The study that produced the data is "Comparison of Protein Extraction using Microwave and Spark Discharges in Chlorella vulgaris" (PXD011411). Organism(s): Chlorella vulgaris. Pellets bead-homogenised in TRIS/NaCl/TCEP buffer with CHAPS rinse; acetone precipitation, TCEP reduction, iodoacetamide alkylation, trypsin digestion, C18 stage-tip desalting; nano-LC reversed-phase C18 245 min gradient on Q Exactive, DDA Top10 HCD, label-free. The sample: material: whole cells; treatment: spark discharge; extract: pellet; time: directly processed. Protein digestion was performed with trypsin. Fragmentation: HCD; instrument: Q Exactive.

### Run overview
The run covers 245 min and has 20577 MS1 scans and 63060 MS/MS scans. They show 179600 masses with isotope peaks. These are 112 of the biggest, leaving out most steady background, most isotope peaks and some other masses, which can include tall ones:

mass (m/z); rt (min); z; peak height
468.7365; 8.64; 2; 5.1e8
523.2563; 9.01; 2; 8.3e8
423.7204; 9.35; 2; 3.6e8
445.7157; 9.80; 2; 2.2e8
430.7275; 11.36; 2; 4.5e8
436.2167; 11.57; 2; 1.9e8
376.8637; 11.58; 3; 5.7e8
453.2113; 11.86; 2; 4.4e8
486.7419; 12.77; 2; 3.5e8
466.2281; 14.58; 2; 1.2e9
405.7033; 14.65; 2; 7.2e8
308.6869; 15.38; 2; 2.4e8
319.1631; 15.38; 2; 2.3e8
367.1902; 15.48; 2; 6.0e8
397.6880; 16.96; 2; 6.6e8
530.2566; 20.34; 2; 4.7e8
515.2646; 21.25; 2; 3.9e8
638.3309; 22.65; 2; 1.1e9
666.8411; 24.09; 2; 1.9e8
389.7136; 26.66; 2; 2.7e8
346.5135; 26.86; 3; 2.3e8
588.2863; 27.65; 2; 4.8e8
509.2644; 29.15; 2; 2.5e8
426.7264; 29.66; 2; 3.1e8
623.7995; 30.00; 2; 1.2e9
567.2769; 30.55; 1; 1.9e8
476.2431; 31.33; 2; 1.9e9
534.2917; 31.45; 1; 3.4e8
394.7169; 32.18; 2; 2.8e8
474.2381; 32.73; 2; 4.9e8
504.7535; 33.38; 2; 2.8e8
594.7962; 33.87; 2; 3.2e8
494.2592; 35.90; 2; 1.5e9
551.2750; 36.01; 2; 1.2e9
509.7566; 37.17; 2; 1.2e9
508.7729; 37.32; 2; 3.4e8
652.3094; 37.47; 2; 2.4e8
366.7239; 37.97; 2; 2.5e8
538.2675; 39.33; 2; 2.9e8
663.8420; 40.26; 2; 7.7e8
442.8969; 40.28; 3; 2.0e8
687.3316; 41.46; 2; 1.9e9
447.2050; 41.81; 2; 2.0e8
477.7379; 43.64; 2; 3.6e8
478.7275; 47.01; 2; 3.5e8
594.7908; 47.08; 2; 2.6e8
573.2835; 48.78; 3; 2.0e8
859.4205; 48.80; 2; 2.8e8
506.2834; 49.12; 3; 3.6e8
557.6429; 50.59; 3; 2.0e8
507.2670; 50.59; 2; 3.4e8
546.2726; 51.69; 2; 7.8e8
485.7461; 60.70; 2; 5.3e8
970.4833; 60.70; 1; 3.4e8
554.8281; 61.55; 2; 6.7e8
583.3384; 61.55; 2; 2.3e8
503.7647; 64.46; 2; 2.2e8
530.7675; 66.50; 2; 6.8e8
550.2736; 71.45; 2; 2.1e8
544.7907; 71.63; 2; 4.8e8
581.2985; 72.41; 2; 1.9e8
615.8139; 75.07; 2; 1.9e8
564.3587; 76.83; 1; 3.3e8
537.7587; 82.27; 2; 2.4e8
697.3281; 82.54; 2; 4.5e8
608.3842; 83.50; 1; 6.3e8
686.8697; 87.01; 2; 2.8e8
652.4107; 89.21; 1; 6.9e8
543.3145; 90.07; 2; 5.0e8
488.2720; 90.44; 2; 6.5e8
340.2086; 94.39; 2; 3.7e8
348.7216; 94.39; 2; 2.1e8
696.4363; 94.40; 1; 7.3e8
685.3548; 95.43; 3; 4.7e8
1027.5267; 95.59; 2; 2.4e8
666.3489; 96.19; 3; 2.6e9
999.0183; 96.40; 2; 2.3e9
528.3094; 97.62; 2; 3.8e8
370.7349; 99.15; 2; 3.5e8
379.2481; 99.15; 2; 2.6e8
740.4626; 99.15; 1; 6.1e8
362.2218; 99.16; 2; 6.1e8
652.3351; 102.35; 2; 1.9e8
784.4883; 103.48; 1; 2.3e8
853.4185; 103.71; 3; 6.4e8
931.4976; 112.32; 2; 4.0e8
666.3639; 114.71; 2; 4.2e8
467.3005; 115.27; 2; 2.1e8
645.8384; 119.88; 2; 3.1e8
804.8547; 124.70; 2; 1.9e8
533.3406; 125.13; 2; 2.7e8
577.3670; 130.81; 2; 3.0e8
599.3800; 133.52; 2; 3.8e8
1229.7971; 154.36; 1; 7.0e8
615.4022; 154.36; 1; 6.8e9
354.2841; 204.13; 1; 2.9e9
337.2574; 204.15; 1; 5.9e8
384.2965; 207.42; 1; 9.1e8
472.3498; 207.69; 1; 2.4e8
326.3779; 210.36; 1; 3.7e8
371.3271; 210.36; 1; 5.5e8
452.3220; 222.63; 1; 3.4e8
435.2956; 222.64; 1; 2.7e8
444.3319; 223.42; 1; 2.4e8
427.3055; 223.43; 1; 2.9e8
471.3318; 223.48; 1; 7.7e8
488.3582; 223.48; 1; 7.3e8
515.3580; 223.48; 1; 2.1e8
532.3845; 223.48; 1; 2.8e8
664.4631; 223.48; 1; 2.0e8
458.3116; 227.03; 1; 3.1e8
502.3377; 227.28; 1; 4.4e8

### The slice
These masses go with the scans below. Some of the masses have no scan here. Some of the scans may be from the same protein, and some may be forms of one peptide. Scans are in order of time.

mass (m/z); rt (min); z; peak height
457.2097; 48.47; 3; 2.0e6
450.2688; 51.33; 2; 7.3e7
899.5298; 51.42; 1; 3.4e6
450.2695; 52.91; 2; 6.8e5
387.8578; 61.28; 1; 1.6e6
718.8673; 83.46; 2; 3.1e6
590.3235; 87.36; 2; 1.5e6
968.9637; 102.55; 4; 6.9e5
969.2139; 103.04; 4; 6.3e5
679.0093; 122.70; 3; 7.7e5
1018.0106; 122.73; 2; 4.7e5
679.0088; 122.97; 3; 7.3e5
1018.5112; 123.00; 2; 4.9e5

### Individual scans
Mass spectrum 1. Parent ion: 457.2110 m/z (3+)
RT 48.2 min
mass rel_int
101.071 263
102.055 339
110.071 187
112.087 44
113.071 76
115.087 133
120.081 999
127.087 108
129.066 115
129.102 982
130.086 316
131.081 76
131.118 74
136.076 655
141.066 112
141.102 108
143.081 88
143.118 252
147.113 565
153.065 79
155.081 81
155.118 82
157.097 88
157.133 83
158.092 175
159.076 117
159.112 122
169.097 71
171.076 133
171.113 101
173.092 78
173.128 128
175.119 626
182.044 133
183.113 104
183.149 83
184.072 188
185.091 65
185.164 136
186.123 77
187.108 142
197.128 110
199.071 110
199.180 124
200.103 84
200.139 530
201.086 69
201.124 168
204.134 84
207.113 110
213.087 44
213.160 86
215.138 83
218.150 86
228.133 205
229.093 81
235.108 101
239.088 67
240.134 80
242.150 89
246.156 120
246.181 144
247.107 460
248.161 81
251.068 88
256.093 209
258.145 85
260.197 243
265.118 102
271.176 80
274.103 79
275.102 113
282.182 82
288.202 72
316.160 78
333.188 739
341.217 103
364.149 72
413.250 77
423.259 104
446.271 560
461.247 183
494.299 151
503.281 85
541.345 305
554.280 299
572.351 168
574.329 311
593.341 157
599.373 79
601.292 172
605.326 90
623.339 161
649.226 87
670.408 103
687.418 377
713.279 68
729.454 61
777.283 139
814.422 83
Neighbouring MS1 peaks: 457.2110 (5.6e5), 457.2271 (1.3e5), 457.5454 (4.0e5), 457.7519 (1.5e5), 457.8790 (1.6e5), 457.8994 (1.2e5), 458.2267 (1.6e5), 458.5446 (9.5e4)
Ions assigned: imm(Q) 101.071; imm(R-NH3) 112.087; imm(F) 120.081; y1-NH3 158.092; y1 175.119; b2-CH4SO 199.071; y2 246.156; y3-NH3 316.160; y3 333.188; y4 446.271; y9^2+ 554.280; y5 593.341; b5 649.226; b6 777.283
Assignment: DM[Oxidation]DRDQFLSAR
Probability correct: 99%
From: ATP-dependent Clp protease proteolytic subunit (clpP, P56317)

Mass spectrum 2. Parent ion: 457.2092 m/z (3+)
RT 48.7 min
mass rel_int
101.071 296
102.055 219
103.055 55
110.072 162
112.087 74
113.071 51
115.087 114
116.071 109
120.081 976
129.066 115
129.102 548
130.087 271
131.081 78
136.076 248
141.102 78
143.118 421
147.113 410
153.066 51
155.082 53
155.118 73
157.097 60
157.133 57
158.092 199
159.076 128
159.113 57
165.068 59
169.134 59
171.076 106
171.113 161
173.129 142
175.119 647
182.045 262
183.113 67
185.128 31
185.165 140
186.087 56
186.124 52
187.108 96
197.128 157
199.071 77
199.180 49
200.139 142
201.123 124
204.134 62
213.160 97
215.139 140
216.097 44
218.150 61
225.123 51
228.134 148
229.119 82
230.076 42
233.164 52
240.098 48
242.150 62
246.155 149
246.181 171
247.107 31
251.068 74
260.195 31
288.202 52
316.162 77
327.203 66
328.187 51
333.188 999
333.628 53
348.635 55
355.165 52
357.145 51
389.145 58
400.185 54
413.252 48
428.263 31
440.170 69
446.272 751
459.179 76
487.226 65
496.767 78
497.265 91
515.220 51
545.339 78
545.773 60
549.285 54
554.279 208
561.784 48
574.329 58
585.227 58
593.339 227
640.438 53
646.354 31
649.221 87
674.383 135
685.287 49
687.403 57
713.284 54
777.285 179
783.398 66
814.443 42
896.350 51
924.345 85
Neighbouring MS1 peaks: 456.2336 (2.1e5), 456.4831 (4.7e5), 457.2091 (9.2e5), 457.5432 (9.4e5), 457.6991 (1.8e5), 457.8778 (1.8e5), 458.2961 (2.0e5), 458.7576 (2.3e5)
Same precursor as scan 1. The peaks in common include scan 1's b5, b6, y1, y2, y3, y4, y5 and y9^2+.
Ions assigned: imm(Q) 101.071; imm(R-NH3) 112.087; imm(F) 120.081; y1-NH3 158.092; y1 175.119; b2-CH4SO 199.071; y2 246.155; y3-NH3 316.162; y3 333.188; b6^2+ 389.145; y4-H2O 428.263; y4 446.272; y8^2+ 496.767; y8^2+ isotope 497.265; internal DRDQ 515.220; y9-NH3^2+ 545.773; y9^2+ 554.279; b5-CH4SO 585.227; y5 593.339; b5 649.221; b6-CH4SO 713.284; b6 777.285; a7 896.350; b7 924.345
Assignment: DM[Oxidation]DRDQFLSAR
Probability correct: 99%
From: ATP-dependent Clp protease proteolytic subunit (clpP, P56317)

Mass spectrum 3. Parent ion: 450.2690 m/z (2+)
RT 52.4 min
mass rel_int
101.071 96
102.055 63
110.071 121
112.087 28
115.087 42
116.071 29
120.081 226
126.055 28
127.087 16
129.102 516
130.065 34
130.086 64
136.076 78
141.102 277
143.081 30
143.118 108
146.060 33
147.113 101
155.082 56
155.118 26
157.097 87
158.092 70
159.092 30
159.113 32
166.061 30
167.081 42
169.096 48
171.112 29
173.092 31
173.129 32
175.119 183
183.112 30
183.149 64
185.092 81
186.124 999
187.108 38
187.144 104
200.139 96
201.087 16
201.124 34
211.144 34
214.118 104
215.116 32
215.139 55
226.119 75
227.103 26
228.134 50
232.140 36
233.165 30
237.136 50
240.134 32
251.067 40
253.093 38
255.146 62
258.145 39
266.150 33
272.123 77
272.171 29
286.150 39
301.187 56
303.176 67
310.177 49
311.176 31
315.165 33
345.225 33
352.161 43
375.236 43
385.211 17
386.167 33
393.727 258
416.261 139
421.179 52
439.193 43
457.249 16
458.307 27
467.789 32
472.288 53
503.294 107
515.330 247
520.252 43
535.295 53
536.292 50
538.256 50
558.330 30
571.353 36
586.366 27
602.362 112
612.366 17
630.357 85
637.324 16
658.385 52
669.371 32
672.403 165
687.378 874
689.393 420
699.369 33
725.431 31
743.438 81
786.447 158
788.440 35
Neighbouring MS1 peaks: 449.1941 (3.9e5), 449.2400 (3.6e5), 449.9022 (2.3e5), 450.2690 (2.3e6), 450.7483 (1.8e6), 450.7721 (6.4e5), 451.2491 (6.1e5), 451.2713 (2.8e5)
Ions assigned: imm(Q) 101.071; imm(R-NH3) 112.087; y1-NH3 158.092; y1 175.119; a2 183.149; b2 211.144; y3 375.236; y7-NH3^2+ 385.211; y7^2+ 393.727; y4 503.294; y5 602.362; y6 689.393; y7 786.447
Assignment: LPSVQLSR
Probability correct: 98%
From: Uncharacterized protein (D9Q98_002453, A0A9D4TTK7)

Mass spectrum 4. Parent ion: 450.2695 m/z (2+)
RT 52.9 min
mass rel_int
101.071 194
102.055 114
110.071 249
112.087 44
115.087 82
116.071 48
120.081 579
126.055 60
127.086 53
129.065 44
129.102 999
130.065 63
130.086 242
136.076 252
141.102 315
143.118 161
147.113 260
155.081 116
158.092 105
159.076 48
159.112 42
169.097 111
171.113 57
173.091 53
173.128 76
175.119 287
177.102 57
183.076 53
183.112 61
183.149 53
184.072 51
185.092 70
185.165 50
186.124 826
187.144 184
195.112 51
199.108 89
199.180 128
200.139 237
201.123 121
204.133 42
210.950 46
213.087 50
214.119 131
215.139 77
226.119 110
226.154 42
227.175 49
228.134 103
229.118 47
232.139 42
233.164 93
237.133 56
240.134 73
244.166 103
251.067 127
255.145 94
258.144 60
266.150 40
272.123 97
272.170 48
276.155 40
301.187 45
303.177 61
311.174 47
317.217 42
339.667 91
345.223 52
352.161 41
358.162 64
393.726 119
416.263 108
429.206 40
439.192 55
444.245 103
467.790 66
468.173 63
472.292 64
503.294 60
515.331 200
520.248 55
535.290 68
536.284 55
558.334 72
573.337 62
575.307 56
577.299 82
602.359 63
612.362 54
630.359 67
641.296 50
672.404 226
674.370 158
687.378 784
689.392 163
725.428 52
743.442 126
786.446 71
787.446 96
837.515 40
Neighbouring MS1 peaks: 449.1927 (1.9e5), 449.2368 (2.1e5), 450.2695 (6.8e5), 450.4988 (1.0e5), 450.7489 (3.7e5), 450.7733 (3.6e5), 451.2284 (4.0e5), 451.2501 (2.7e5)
Same precursor as scan 3. Shared peaks include that scan's y1, y4, y5, y6, y7 and y7^2+.
Ions assigned: imm(Q) 101.071; imm(R-NH3) 112.087; y1-NH3 158.092; y1 175.119; a2 183.149; y7^2+ 393.726; y4 503.294; y5 602.359; y6 689.392; b7 725.428; y7 786.446
Assignment: LPSVQLSR
Probability correct: 90%
From: Uncharacterized protein (D9Q98_002453, A0A9D4TTK7)

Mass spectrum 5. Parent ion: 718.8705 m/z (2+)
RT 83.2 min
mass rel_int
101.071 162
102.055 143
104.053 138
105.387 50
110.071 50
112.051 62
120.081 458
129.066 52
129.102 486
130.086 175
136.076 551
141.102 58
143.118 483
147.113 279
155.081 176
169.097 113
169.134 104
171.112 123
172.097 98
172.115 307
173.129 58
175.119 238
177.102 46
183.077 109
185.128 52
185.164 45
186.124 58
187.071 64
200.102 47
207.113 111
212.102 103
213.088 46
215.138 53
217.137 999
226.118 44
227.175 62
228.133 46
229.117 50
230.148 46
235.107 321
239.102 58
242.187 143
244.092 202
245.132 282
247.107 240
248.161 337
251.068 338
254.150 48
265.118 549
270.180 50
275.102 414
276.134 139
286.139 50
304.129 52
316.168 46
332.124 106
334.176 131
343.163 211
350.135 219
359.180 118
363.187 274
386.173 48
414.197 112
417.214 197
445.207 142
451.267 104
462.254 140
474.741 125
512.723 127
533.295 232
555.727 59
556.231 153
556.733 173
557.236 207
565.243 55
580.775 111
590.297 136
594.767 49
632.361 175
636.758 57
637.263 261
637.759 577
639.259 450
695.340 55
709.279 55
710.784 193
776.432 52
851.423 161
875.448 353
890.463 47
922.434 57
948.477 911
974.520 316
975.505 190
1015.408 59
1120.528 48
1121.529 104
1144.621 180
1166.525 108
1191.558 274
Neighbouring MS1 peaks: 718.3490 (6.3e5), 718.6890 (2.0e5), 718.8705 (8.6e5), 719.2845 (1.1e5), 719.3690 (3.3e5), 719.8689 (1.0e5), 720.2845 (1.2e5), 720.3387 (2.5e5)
Ions assigned: imm(Q) 101.071; a1 102.055; y1-H2O 129.102; y1-NH3 130.086; imm(Y) 136.076; y1 147.113; y2-H2O 230.148; y2 248.161; a2 265.118; internal GLV 270.180; b2-H2O 275.102; internal AVD 286.139; b3-H2O 332.124; internal YGL 334.176; internal VDQ 343.163; b3 350.135; y3 363.187; internal DQVA 414.197; b4-H2O 445.207; y4 462.254; y5 533.295; y6 632.361; y8 875.448; y9 974.520; y11 1144.621
Assignment: EYGLVDQVAVDTK
Probability correct: 90%
From: ATP-dependent Clp protease proteolytic subunit (clpP, P56317)

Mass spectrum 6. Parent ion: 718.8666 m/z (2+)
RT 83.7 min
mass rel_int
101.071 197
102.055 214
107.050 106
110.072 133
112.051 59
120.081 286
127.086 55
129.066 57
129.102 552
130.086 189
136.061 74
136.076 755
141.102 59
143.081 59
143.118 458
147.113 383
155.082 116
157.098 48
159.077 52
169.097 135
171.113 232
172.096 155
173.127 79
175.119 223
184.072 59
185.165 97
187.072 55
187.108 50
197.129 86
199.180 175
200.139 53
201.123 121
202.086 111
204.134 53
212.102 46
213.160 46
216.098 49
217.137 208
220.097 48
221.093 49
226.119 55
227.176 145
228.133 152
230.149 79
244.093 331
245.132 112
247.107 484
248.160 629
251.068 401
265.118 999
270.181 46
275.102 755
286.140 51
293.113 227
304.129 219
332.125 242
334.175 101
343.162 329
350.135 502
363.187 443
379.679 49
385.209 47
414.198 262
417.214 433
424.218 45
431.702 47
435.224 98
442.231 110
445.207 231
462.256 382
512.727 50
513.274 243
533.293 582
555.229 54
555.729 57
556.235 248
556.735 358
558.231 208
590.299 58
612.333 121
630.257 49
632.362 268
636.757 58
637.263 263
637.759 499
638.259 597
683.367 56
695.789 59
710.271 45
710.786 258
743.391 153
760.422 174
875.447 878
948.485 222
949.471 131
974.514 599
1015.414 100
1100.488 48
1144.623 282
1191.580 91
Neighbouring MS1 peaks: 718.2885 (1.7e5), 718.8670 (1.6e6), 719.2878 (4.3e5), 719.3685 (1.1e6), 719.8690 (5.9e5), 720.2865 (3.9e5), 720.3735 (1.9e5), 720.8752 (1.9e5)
The same precursor as scan 5. The peaks in common include that scan's y2, y3, y4, y5, y6, y8, y9 and y11.
Ions assigned: imm(Q) 101.071; a1 102.055; y1-H2O 129.102; y1-NH3 130.086; imm(Y) 136.076; internal GL-CO 143.118; y1 147.113; internal GL 171.113; internal LV-CO 185.165; internal QV-CO 200.139; internal LV 213.160; internal DQ-CO 216.098; internal YG 221.093; internal QV 228.133; y2-H2O 230.149; internal DQ 244.093; y2 248.160; a2 265.118; internal GLV 270.181; b2-H2O 275.102; internal AVD 286.140; b2 293.113; b3-H2O 332.125; internal YGL 334.175; internal VDQ 343.162; b3 350.135; y3 363.187; internal GLVD 385.209; internal DQVA 414.198; internal VDQV 442.231; b4-H2O 445.207; y4 462.256; y5 533.293; y6 632.362; y7-NH3 743.391; y7 760.422; y8 875.447; y9 974.514; y11 1144.623
Assignment: EYGLVDQVAVDTK
Probability correct: 99%
From: ATP-dependent Clp protease proteolytic subunit (clpP, P56317)

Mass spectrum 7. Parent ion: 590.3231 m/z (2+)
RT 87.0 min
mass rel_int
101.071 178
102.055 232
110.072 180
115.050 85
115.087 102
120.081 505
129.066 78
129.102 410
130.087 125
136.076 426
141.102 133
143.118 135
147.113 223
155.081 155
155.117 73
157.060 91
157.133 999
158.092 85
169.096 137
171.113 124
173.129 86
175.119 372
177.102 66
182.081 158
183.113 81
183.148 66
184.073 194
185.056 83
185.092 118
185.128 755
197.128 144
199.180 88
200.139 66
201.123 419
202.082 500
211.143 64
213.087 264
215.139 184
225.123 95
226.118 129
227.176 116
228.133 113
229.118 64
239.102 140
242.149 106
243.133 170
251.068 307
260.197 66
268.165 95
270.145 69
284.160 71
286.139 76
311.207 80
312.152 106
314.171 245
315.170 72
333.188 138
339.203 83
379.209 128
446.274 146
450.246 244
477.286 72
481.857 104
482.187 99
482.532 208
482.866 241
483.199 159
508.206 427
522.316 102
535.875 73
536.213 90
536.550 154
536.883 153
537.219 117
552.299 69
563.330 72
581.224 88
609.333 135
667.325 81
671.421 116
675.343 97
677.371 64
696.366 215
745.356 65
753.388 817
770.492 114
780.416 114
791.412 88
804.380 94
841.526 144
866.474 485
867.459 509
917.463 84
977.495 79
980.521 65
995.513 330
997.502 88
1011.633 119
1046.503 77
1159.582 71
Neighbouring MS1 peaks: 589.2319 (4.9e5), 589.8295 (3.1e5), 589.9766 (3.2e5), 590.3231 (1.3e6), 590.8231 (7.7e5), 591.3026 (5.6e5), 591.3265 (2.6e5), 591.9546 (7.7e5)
Ions assigned: imm(E) 102.055; imm(Y) 136.076; a2 157.133; y1-NH3 158.092; y1 175.119; b2 185.128; b3 314.171; y3 333.188; y4 446.274; y5 609.333; y6 696.366; y7 753.388; y8 866.474; y9-H2O 977.495; y9 995.513
Assignment: AIELGSYLASR
Probability correct: 99%
From: Uncharacterized protein (D9Q98_002453, A0A9D4TTK7)

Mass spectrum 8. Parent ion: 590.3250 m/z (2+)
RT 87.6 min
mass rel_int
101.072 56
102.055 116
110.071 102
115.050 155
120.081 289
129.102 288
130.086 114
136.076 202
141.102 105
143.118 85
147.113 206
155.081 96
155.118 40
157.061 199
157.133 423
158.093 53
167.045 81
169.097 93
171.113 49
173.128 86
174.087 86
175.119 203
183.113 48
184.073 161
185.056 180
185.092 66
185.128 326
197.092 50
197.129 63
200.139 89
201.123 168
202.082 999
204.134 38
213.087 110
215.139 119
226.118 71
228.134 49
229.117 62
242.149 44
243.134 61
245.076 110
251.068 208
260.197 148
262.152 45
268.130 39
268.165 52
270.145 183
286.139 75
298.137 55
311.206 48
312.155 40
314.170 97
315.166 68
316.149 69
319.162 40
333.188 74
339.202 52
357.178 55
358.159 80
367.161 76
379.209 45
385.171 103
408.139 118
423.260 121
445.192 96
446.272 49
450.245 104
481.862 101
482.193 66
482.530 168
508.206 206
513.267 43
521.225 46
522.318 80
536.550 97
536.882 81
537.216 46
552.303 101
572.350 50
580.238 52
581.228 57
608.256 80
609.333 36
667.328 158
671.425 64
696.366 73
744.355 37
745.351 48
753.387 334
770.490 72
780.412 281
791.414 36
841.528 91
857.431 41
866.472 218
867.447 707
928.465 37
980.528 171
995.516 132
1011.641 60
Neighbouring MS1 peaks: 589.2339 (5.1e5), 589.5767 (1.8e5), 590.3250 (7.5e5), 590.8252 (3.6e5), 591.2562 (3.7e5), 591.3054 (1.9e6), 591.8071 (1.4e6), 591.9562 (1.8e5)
The same precursor as scan 7. Shared peaks include scan 7's y1, y3, y4, y5, y6, y7, y8 and y9.
Ions assigned: imm(E) 102.055; imm(Y) 136.076; a2 157.133; y1-NH3 158.093; y1 175.119; b2 185.128; y2 262.152; b3 314.170; y3 333.188; y4 446.272; y5 609.333; y6 696.366; y7 753.387; y8 866.472; y9 995.516
Assignment: AIELGSYLASR
Probability correct: 90%
From: Uncharacterized protein (D9Q98_002453, A0A9D4TTK7)
Looks chimeric with: SNISLDEYLK, charge 2, m/z 591.31; its peaks: y1 147.113; b2 202.082; y2 260.197; b3 315.166; y3 423.260; y4 552.303; y5 667.328; y6 780.412; y7 867.447; y8 980.528

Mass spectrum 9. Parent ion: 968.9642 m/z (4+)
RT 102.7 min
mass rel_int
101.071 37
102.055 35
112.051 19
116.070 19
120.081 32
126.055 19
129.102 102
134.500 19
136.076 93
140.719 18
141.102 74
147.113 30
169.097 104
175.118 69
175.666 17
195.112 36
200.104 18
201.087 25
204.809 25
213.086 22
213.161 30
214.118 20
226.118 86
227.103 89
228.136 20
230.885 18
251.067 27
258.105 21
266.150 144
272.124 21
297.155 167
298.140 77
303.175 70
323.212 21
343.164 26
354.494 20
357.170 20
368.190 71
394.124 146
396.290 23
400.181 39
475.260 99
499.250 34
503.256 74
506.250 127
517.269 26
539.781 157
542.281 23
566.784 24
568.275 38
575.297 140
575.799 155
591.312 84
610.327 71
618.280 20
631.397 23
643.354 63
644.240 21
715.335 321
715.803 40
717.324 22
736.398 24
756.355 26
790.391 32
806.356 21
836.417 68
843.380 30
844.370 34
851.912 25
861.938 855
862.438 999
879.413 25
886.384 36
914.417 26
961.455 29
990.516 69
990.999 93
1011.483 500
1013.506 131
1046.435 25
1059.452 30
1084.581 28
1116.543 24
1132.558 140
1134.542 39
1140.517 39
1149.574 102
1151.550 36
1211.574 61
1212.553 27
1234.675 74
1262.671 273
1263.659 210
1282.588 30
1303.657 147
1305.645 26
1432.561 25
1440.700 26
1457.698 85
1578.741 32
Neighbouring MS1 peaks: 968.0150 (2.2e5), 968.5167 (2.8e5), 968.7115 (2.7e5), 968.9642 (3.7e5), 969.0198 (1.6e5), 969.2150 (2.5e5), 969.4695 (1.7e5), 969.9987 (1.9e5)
Ions assigned: imm(Q) 101.071; a1 102.055; y1 175.118; internal AGA 200.104; internal AAA 214.118; internal PAG 226.118; internal AAE 272.124; b6-NH3^2+ 297.155; internal APE 298.140; y2 303.175; internal PAGAA 368.190; b9^2+ 475.260; y4 503.256; y9^2+ 506.250; b10^2+ 539.781; b11-NH3^2+ 566.784; b11^2+ 575.297; b11^2+ isotope 575.799; b6 610.327; y5 618.280; y6 715.335; b8 836.417; y7 843.380; y8 914.417; y9 1011.483; b11-NH3 1132.558; y10 1140.517; b11 1149.574; y11 1211.574; a12 1234.675; b12 1262.671; y12 1282.588; y16 1578.741
Assignment: EGRPVAPELEALPEASEEEASTPAGAAAEPAQPDAEQR with an M+2 precursor
Probability correct: 90%
From: Uncharacterized protein (D9Q98_002453, A0A9D4TTK7)

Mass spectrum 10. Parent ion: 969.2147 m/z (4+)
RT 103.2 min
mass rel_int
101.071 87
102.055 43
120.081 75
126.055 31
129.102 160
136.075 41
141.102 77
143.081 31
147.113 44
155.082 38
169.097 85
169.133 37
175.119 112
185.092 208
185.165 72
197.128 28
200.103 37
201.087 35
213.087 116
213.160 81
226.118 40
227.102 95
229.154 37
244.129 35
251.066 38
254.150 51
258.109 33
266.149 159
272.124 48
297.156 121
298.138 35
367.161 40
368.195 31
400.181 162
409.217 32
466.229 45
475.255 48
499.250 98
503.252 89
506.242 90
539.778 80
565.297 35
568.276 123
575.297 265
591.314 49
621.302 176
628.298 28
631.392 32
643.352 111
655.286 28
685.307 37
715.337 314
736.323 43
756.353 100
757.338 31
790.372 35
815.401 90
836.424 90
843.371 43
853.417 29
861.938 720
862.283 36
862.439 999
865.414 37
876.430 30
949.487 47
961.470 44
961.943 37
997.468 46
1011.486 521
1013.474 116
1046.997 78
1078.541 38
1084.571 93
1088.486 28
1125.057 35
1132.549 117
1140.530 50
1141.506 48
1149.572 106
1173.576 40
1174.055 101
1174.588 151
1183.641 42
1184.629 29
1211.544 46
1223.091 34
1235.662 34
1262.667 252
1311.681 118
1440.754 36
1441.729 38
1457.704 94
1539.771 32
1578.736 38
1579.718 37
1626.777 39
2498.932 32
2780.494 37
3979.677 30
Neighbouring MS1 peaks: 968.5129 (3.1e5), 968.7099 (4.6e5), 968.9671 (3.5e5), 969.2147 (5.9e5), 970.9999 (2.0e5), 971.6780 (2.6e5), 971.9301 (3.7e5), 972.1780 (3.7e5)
Ions assigned: imm(Q) 101.071; a1 102.055; y1 175.119; internal AGA 200.103; internal PAG 226.118; internal AAE 272.124; b6-NH3^2+ 297.156; internal APE 298.138; b9^2+ 475.255; y4 503.252; y9^2+ 506.242; b10^2+ 539.778; b11^2+ 575.297; y6 715.337; b16-NH3^2+ 815.401; b8 836.424; b9 949.487; y9 1011.486; b10 1078.541; b11-NH3 1132.549; y10 1140.530; b11 1149.572; y11 1211.544; b12 1262.667; y16 1578.736
Assignment: EGRPVAPELEALPEASEEEASTPAGAAAEPAQPDAEQR with an M+3 precursor
Probability correct: 90%
From: Uncharacterized protein (D9Q98_002453, A0A9D4TTK7)

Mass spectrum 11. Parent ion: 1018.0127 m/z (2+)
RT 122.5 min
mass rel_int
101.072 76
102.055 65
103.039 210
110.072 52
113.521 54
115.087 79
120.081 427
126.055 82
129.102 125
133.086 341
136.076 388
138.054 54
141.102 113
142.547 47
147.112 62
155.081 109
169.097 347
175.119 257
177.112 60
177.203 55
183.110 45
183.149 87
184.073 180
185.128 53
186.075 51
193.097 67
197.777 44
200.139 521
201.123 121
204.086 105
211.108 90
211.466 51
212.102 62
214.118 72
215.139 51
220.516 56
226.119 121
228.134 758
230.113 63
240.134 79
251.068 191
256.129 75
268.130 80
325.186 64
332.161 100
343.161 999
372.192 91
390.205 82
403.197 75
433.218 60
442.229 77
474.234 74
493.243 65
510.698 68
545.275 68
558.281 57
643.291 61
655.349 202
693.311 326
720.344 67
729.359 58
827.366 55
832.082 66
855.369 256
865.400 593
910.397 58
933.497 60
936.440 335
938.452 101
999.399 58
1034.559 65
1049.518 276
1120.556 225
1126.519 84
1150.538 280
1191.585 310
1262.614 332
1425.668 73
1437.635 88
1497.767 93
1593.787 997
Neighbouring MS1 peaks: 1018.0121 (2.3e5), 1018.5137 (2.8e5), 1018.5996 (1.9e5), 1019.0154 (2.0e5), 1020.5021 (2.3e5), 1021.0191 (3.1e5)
Ions assigned: imm(E) 102.055; imm(Y) 136.076; internal PA-CO 141.102; internal PA 169.097; y1 175.119; internal AL 185.128; a2 200.139; b2-NH3 211.108; internal AAA 214.118; b2 228.134; internal PAY 332.161; b3 343.161; internal PAYA 403.197; b4 442.229; internal PAYAA 474.234; y7 865.400; y8 936.440; y9 1049.518; y10 1120.556; y11 1191.585; y15 1593.787
Assignment: NIDVPAYAAALAPYAETER
Probability correct: 99%
From: Uncharacterized protein (D9Q98_002453, A0A9D4TTK7)

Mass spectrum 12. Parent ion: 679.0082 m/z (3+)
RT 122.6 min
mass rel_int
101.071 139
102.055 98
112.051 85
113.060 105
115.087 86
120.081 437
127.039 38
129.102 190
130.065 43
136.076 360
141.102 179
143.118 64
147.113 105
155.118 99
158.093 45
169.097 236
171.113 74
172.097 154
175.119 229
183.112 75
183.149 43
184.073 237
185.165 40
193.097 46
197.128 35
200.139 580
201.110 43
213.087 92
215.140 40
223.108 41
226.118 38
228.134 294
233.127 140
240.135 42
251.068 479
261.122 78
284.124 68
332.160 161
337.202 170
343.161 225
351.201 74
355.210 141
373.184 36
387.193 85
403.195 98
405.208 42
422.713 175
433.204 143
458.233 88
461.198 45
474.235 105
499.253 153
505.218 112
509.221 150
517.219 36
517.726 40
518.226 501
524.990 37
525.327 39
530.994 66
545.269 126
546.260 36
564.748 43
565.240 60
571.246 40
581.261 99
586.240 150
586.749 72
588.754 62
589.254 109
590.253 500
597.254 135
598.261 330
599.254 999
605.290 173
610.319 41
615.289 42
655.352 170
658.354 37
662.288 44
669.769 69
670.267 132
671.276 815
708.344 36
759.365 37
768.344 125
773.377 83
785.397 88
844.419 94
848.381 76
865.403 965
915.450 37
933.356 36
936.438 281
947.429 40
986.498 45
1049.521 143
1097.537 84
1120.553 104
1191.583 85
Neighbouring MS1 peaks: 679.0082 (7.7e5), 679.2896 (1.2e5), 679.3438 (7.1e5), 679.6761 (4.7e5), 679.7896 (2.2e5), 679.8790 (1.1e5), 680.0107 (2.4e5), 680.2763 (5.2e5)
The same neutral mass as scan 11, in a different charge state and at about the same time. Shared peaks include that scan's b2, b3, y1, y7, y8, y9, y10 and y11.
Ions assigned: imm(E) 102.055; imm(Y) 136.076; y1-NH3 158.093; y1 175.119; a2 200.139; b2 228.134; internal PAY 332.160; b3 343.161; y3-H2O 387.193; internal PAYA 403.195; y3 405.208; y7^2+ 433.204; internal PYAE 461.198; internal PAYAA 474.235; y4-NH3 517.219; internal PAYAAA 545.269; y5 605.290; b6 610.319; y6 768.344; b7 773.377; b8 844.419; y7-NH3 848.381; y7 865.403; b9 915.450; y8 936.438; b10 986.498; y9 1049.521; y10 1120.553; y11 1191.583
Assignment: NIDVPAYAAALAPYAETER
Probability correct: 99%
From: Uncharacterized protein (D9Q98_002453, A0A9D4TTK7)

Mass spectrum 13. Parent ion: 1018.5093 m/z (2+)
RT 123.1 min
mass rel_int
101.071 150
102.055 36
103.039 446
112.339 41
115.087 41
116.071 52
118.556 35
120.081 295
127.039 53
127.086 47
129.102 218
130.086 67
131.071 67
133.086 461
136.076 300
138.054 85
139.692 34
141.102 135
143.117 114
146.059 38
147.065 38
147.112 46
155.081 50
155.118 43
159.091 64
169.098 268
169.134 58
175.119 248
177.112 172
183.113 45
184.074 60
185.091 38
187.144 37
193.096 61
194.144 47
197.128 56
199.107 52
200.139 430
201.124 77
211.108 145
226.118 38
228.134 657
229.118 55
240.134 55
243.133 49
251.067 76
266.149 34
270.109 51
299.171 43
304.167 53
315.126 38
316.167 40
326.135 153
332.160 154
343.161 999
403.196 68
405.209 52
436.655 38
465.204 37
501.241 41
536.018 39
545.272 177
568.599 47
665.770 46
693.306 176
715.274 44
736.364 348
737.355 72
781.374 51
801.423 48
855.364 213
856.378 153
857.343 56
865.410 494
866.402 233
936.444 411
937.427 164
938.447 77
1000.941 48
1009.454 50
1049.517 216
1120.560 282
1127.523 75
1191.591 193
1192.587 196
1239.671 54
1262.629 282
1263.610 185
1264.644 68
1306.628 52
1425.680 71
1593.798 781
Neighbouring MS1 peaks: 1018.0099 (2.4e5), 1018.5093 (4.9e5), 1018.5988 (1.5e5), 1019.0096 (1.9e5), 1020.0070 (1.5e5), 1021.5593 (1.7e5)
Ions assigned: imm(E) 102.055; imm(Y) 136.076; internal PA-CO 141.102; internal PA 169.098; internal VP-CO 169.134; y1 175.119; internal VP 197.128; a2 200.139; internal ID-CO 201.124; b2-NH3 211.108; b2 228.134; internal ID 229.118; y2 304.167; b3-NH3 326.135; internal PAY 332.160; b3 343.161; internal PAYA 403.196; y3 405.209; internal PAYAAA 545.272; y7 865.410; y8 936.444; y9 1049.517; y10 1120.560; y11 1191.591; y11 isotope 1192.587; y12 1262.629; y13 1425.680; y15 1593.798
Assignment: NIDVPAYAAALAPYAETER with an M+1 precursor
Probability correct: 99%
From: Uncharacterized protein (D9Q98_002453, A0A9D4TTK7)

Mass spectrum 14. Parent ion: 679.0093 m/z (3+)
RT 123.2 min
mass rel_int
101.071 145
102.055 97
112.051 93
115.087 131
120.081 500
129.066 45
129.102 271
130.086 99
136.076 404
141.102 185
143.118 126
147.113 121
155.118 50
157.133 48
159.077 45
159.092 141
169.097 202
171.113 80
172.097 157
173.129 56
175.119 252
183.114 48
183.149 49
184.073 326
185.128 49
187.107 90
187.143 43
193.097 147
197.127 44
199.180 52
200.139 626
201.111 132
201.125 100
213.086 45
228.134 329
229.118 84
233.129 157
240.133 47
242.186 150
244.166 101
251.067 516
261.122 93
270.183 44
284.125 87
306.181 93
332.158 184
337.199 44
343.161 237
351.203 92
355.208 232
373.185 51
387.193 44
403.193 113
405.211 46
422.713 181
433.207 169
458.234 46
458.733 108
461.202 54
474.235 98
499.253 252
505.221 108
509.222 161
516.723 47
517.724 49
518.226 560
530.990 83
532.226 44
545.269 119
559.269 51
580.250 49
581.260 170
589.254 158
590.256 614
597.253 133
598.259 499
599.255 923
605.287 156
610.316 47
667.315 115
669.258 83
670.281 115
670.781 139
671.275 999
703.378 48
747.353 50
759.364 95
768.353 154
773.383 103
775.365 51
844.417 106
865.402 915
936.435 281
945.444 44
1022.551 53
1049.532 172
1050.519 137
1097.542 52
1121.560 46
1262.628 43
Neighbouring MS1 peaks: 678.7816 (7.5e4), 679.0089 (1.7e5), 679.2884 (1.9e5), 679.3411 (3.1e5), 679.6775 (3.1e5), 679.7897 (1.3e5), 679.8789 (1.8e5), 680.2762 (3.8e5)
Same precursor as scan 12. Shared peaks include scan 12's y1, y3, y5, y6, y7, y7^2+, y8 and y9.
Ions assigned: imm(E) 102.055; imm(Y) 136.076; y1 175.119; a2 200.139; b2 228.134; internal PAY 332.158; b3 343.161; y3-H2O 387.193; y3 405.211; y7^2+ 433.207; internal PYAE 461.202; internal PAYAA 474.235; internal PAYAAA 545.269; y5 605.287; b6 610.316; y6 768.353; b7 773.383; b8 844.417; y7 865.402; y8 936.435; y9 1049.532; y12 1262.628
Assignment: NIDVPAYAAALAPYAETER
Probability correct: 99%
From: Uncharacterized protein (D9Q98_002453, A0A9D4TTK7)

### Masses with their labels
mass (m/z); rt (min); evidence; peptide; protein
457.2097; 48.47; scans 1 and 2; DM[Oxidation]DRDQFLSAR; clpP
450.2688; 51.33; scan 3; LPSVQLSR; Uncharacterized protein (A0A9D4TTK7)
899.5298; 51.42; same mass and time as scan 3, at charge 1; LPSVQLSR; Uncharacterized protein (A0A9D4TTK7)
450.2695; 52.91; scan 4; LPSVQLSR; Uncharacterized protein (A0A9D4TTK7)
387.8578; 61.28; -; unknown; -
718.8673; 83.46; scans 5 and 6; EYGLVDQVAVDTK; clpP
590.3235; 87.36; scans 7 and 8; AIELGSYLASR; Uncharacterized protein (A0A9D4TTK7)
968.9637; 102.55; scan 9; EGRPVAPELEALPEASEEEASTPAGAAAEPAQPDAEQR with an M+2 precursor; Uncharacterized protein (A0A9D4TTK7)
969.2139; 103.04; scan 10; EGRPVAPELEALPEASEEEASTPAGAAAEPAQPDAEQR with an M+3 precursor; Uncharacterized protein (A0A9D4TTK7)
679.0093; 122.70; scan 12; NIDVPAYAAALAPYAETER; Uncharacterized protein (A0A9D4TTK7)
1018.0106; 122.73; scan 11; NIDVPAYAAALAPYAETER; Uncharacterized protein (A0A9D4TTK7)
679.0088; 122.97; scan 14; NIDVPAYAAALAPYAETER; Uncharacterized protein (A0A9D4TTK7)
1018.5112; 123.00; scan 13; NIDVPAYAAALAPYAETER with an M+1 precursor; Uncharacterized protein (A0A9D4TTK7)

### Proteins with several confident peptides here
- Scans 1, 2, 5 and 6: 2 peptides of ATP-dependent Clp protease proteolytic subunit (clpP, P56317). These scans cover residues 171-181 and 185-197 of its 201 residues.
- Scans 3, 4, 7, 8, 9, 10, 11, 12, 13 and 14: 4 peptides of Uncharacterized protein (D9Q98_002453, A0A9D4TTK7). These scans cover residues 34-44, 216-234, 401-438 and 748-755 of its 964 residues.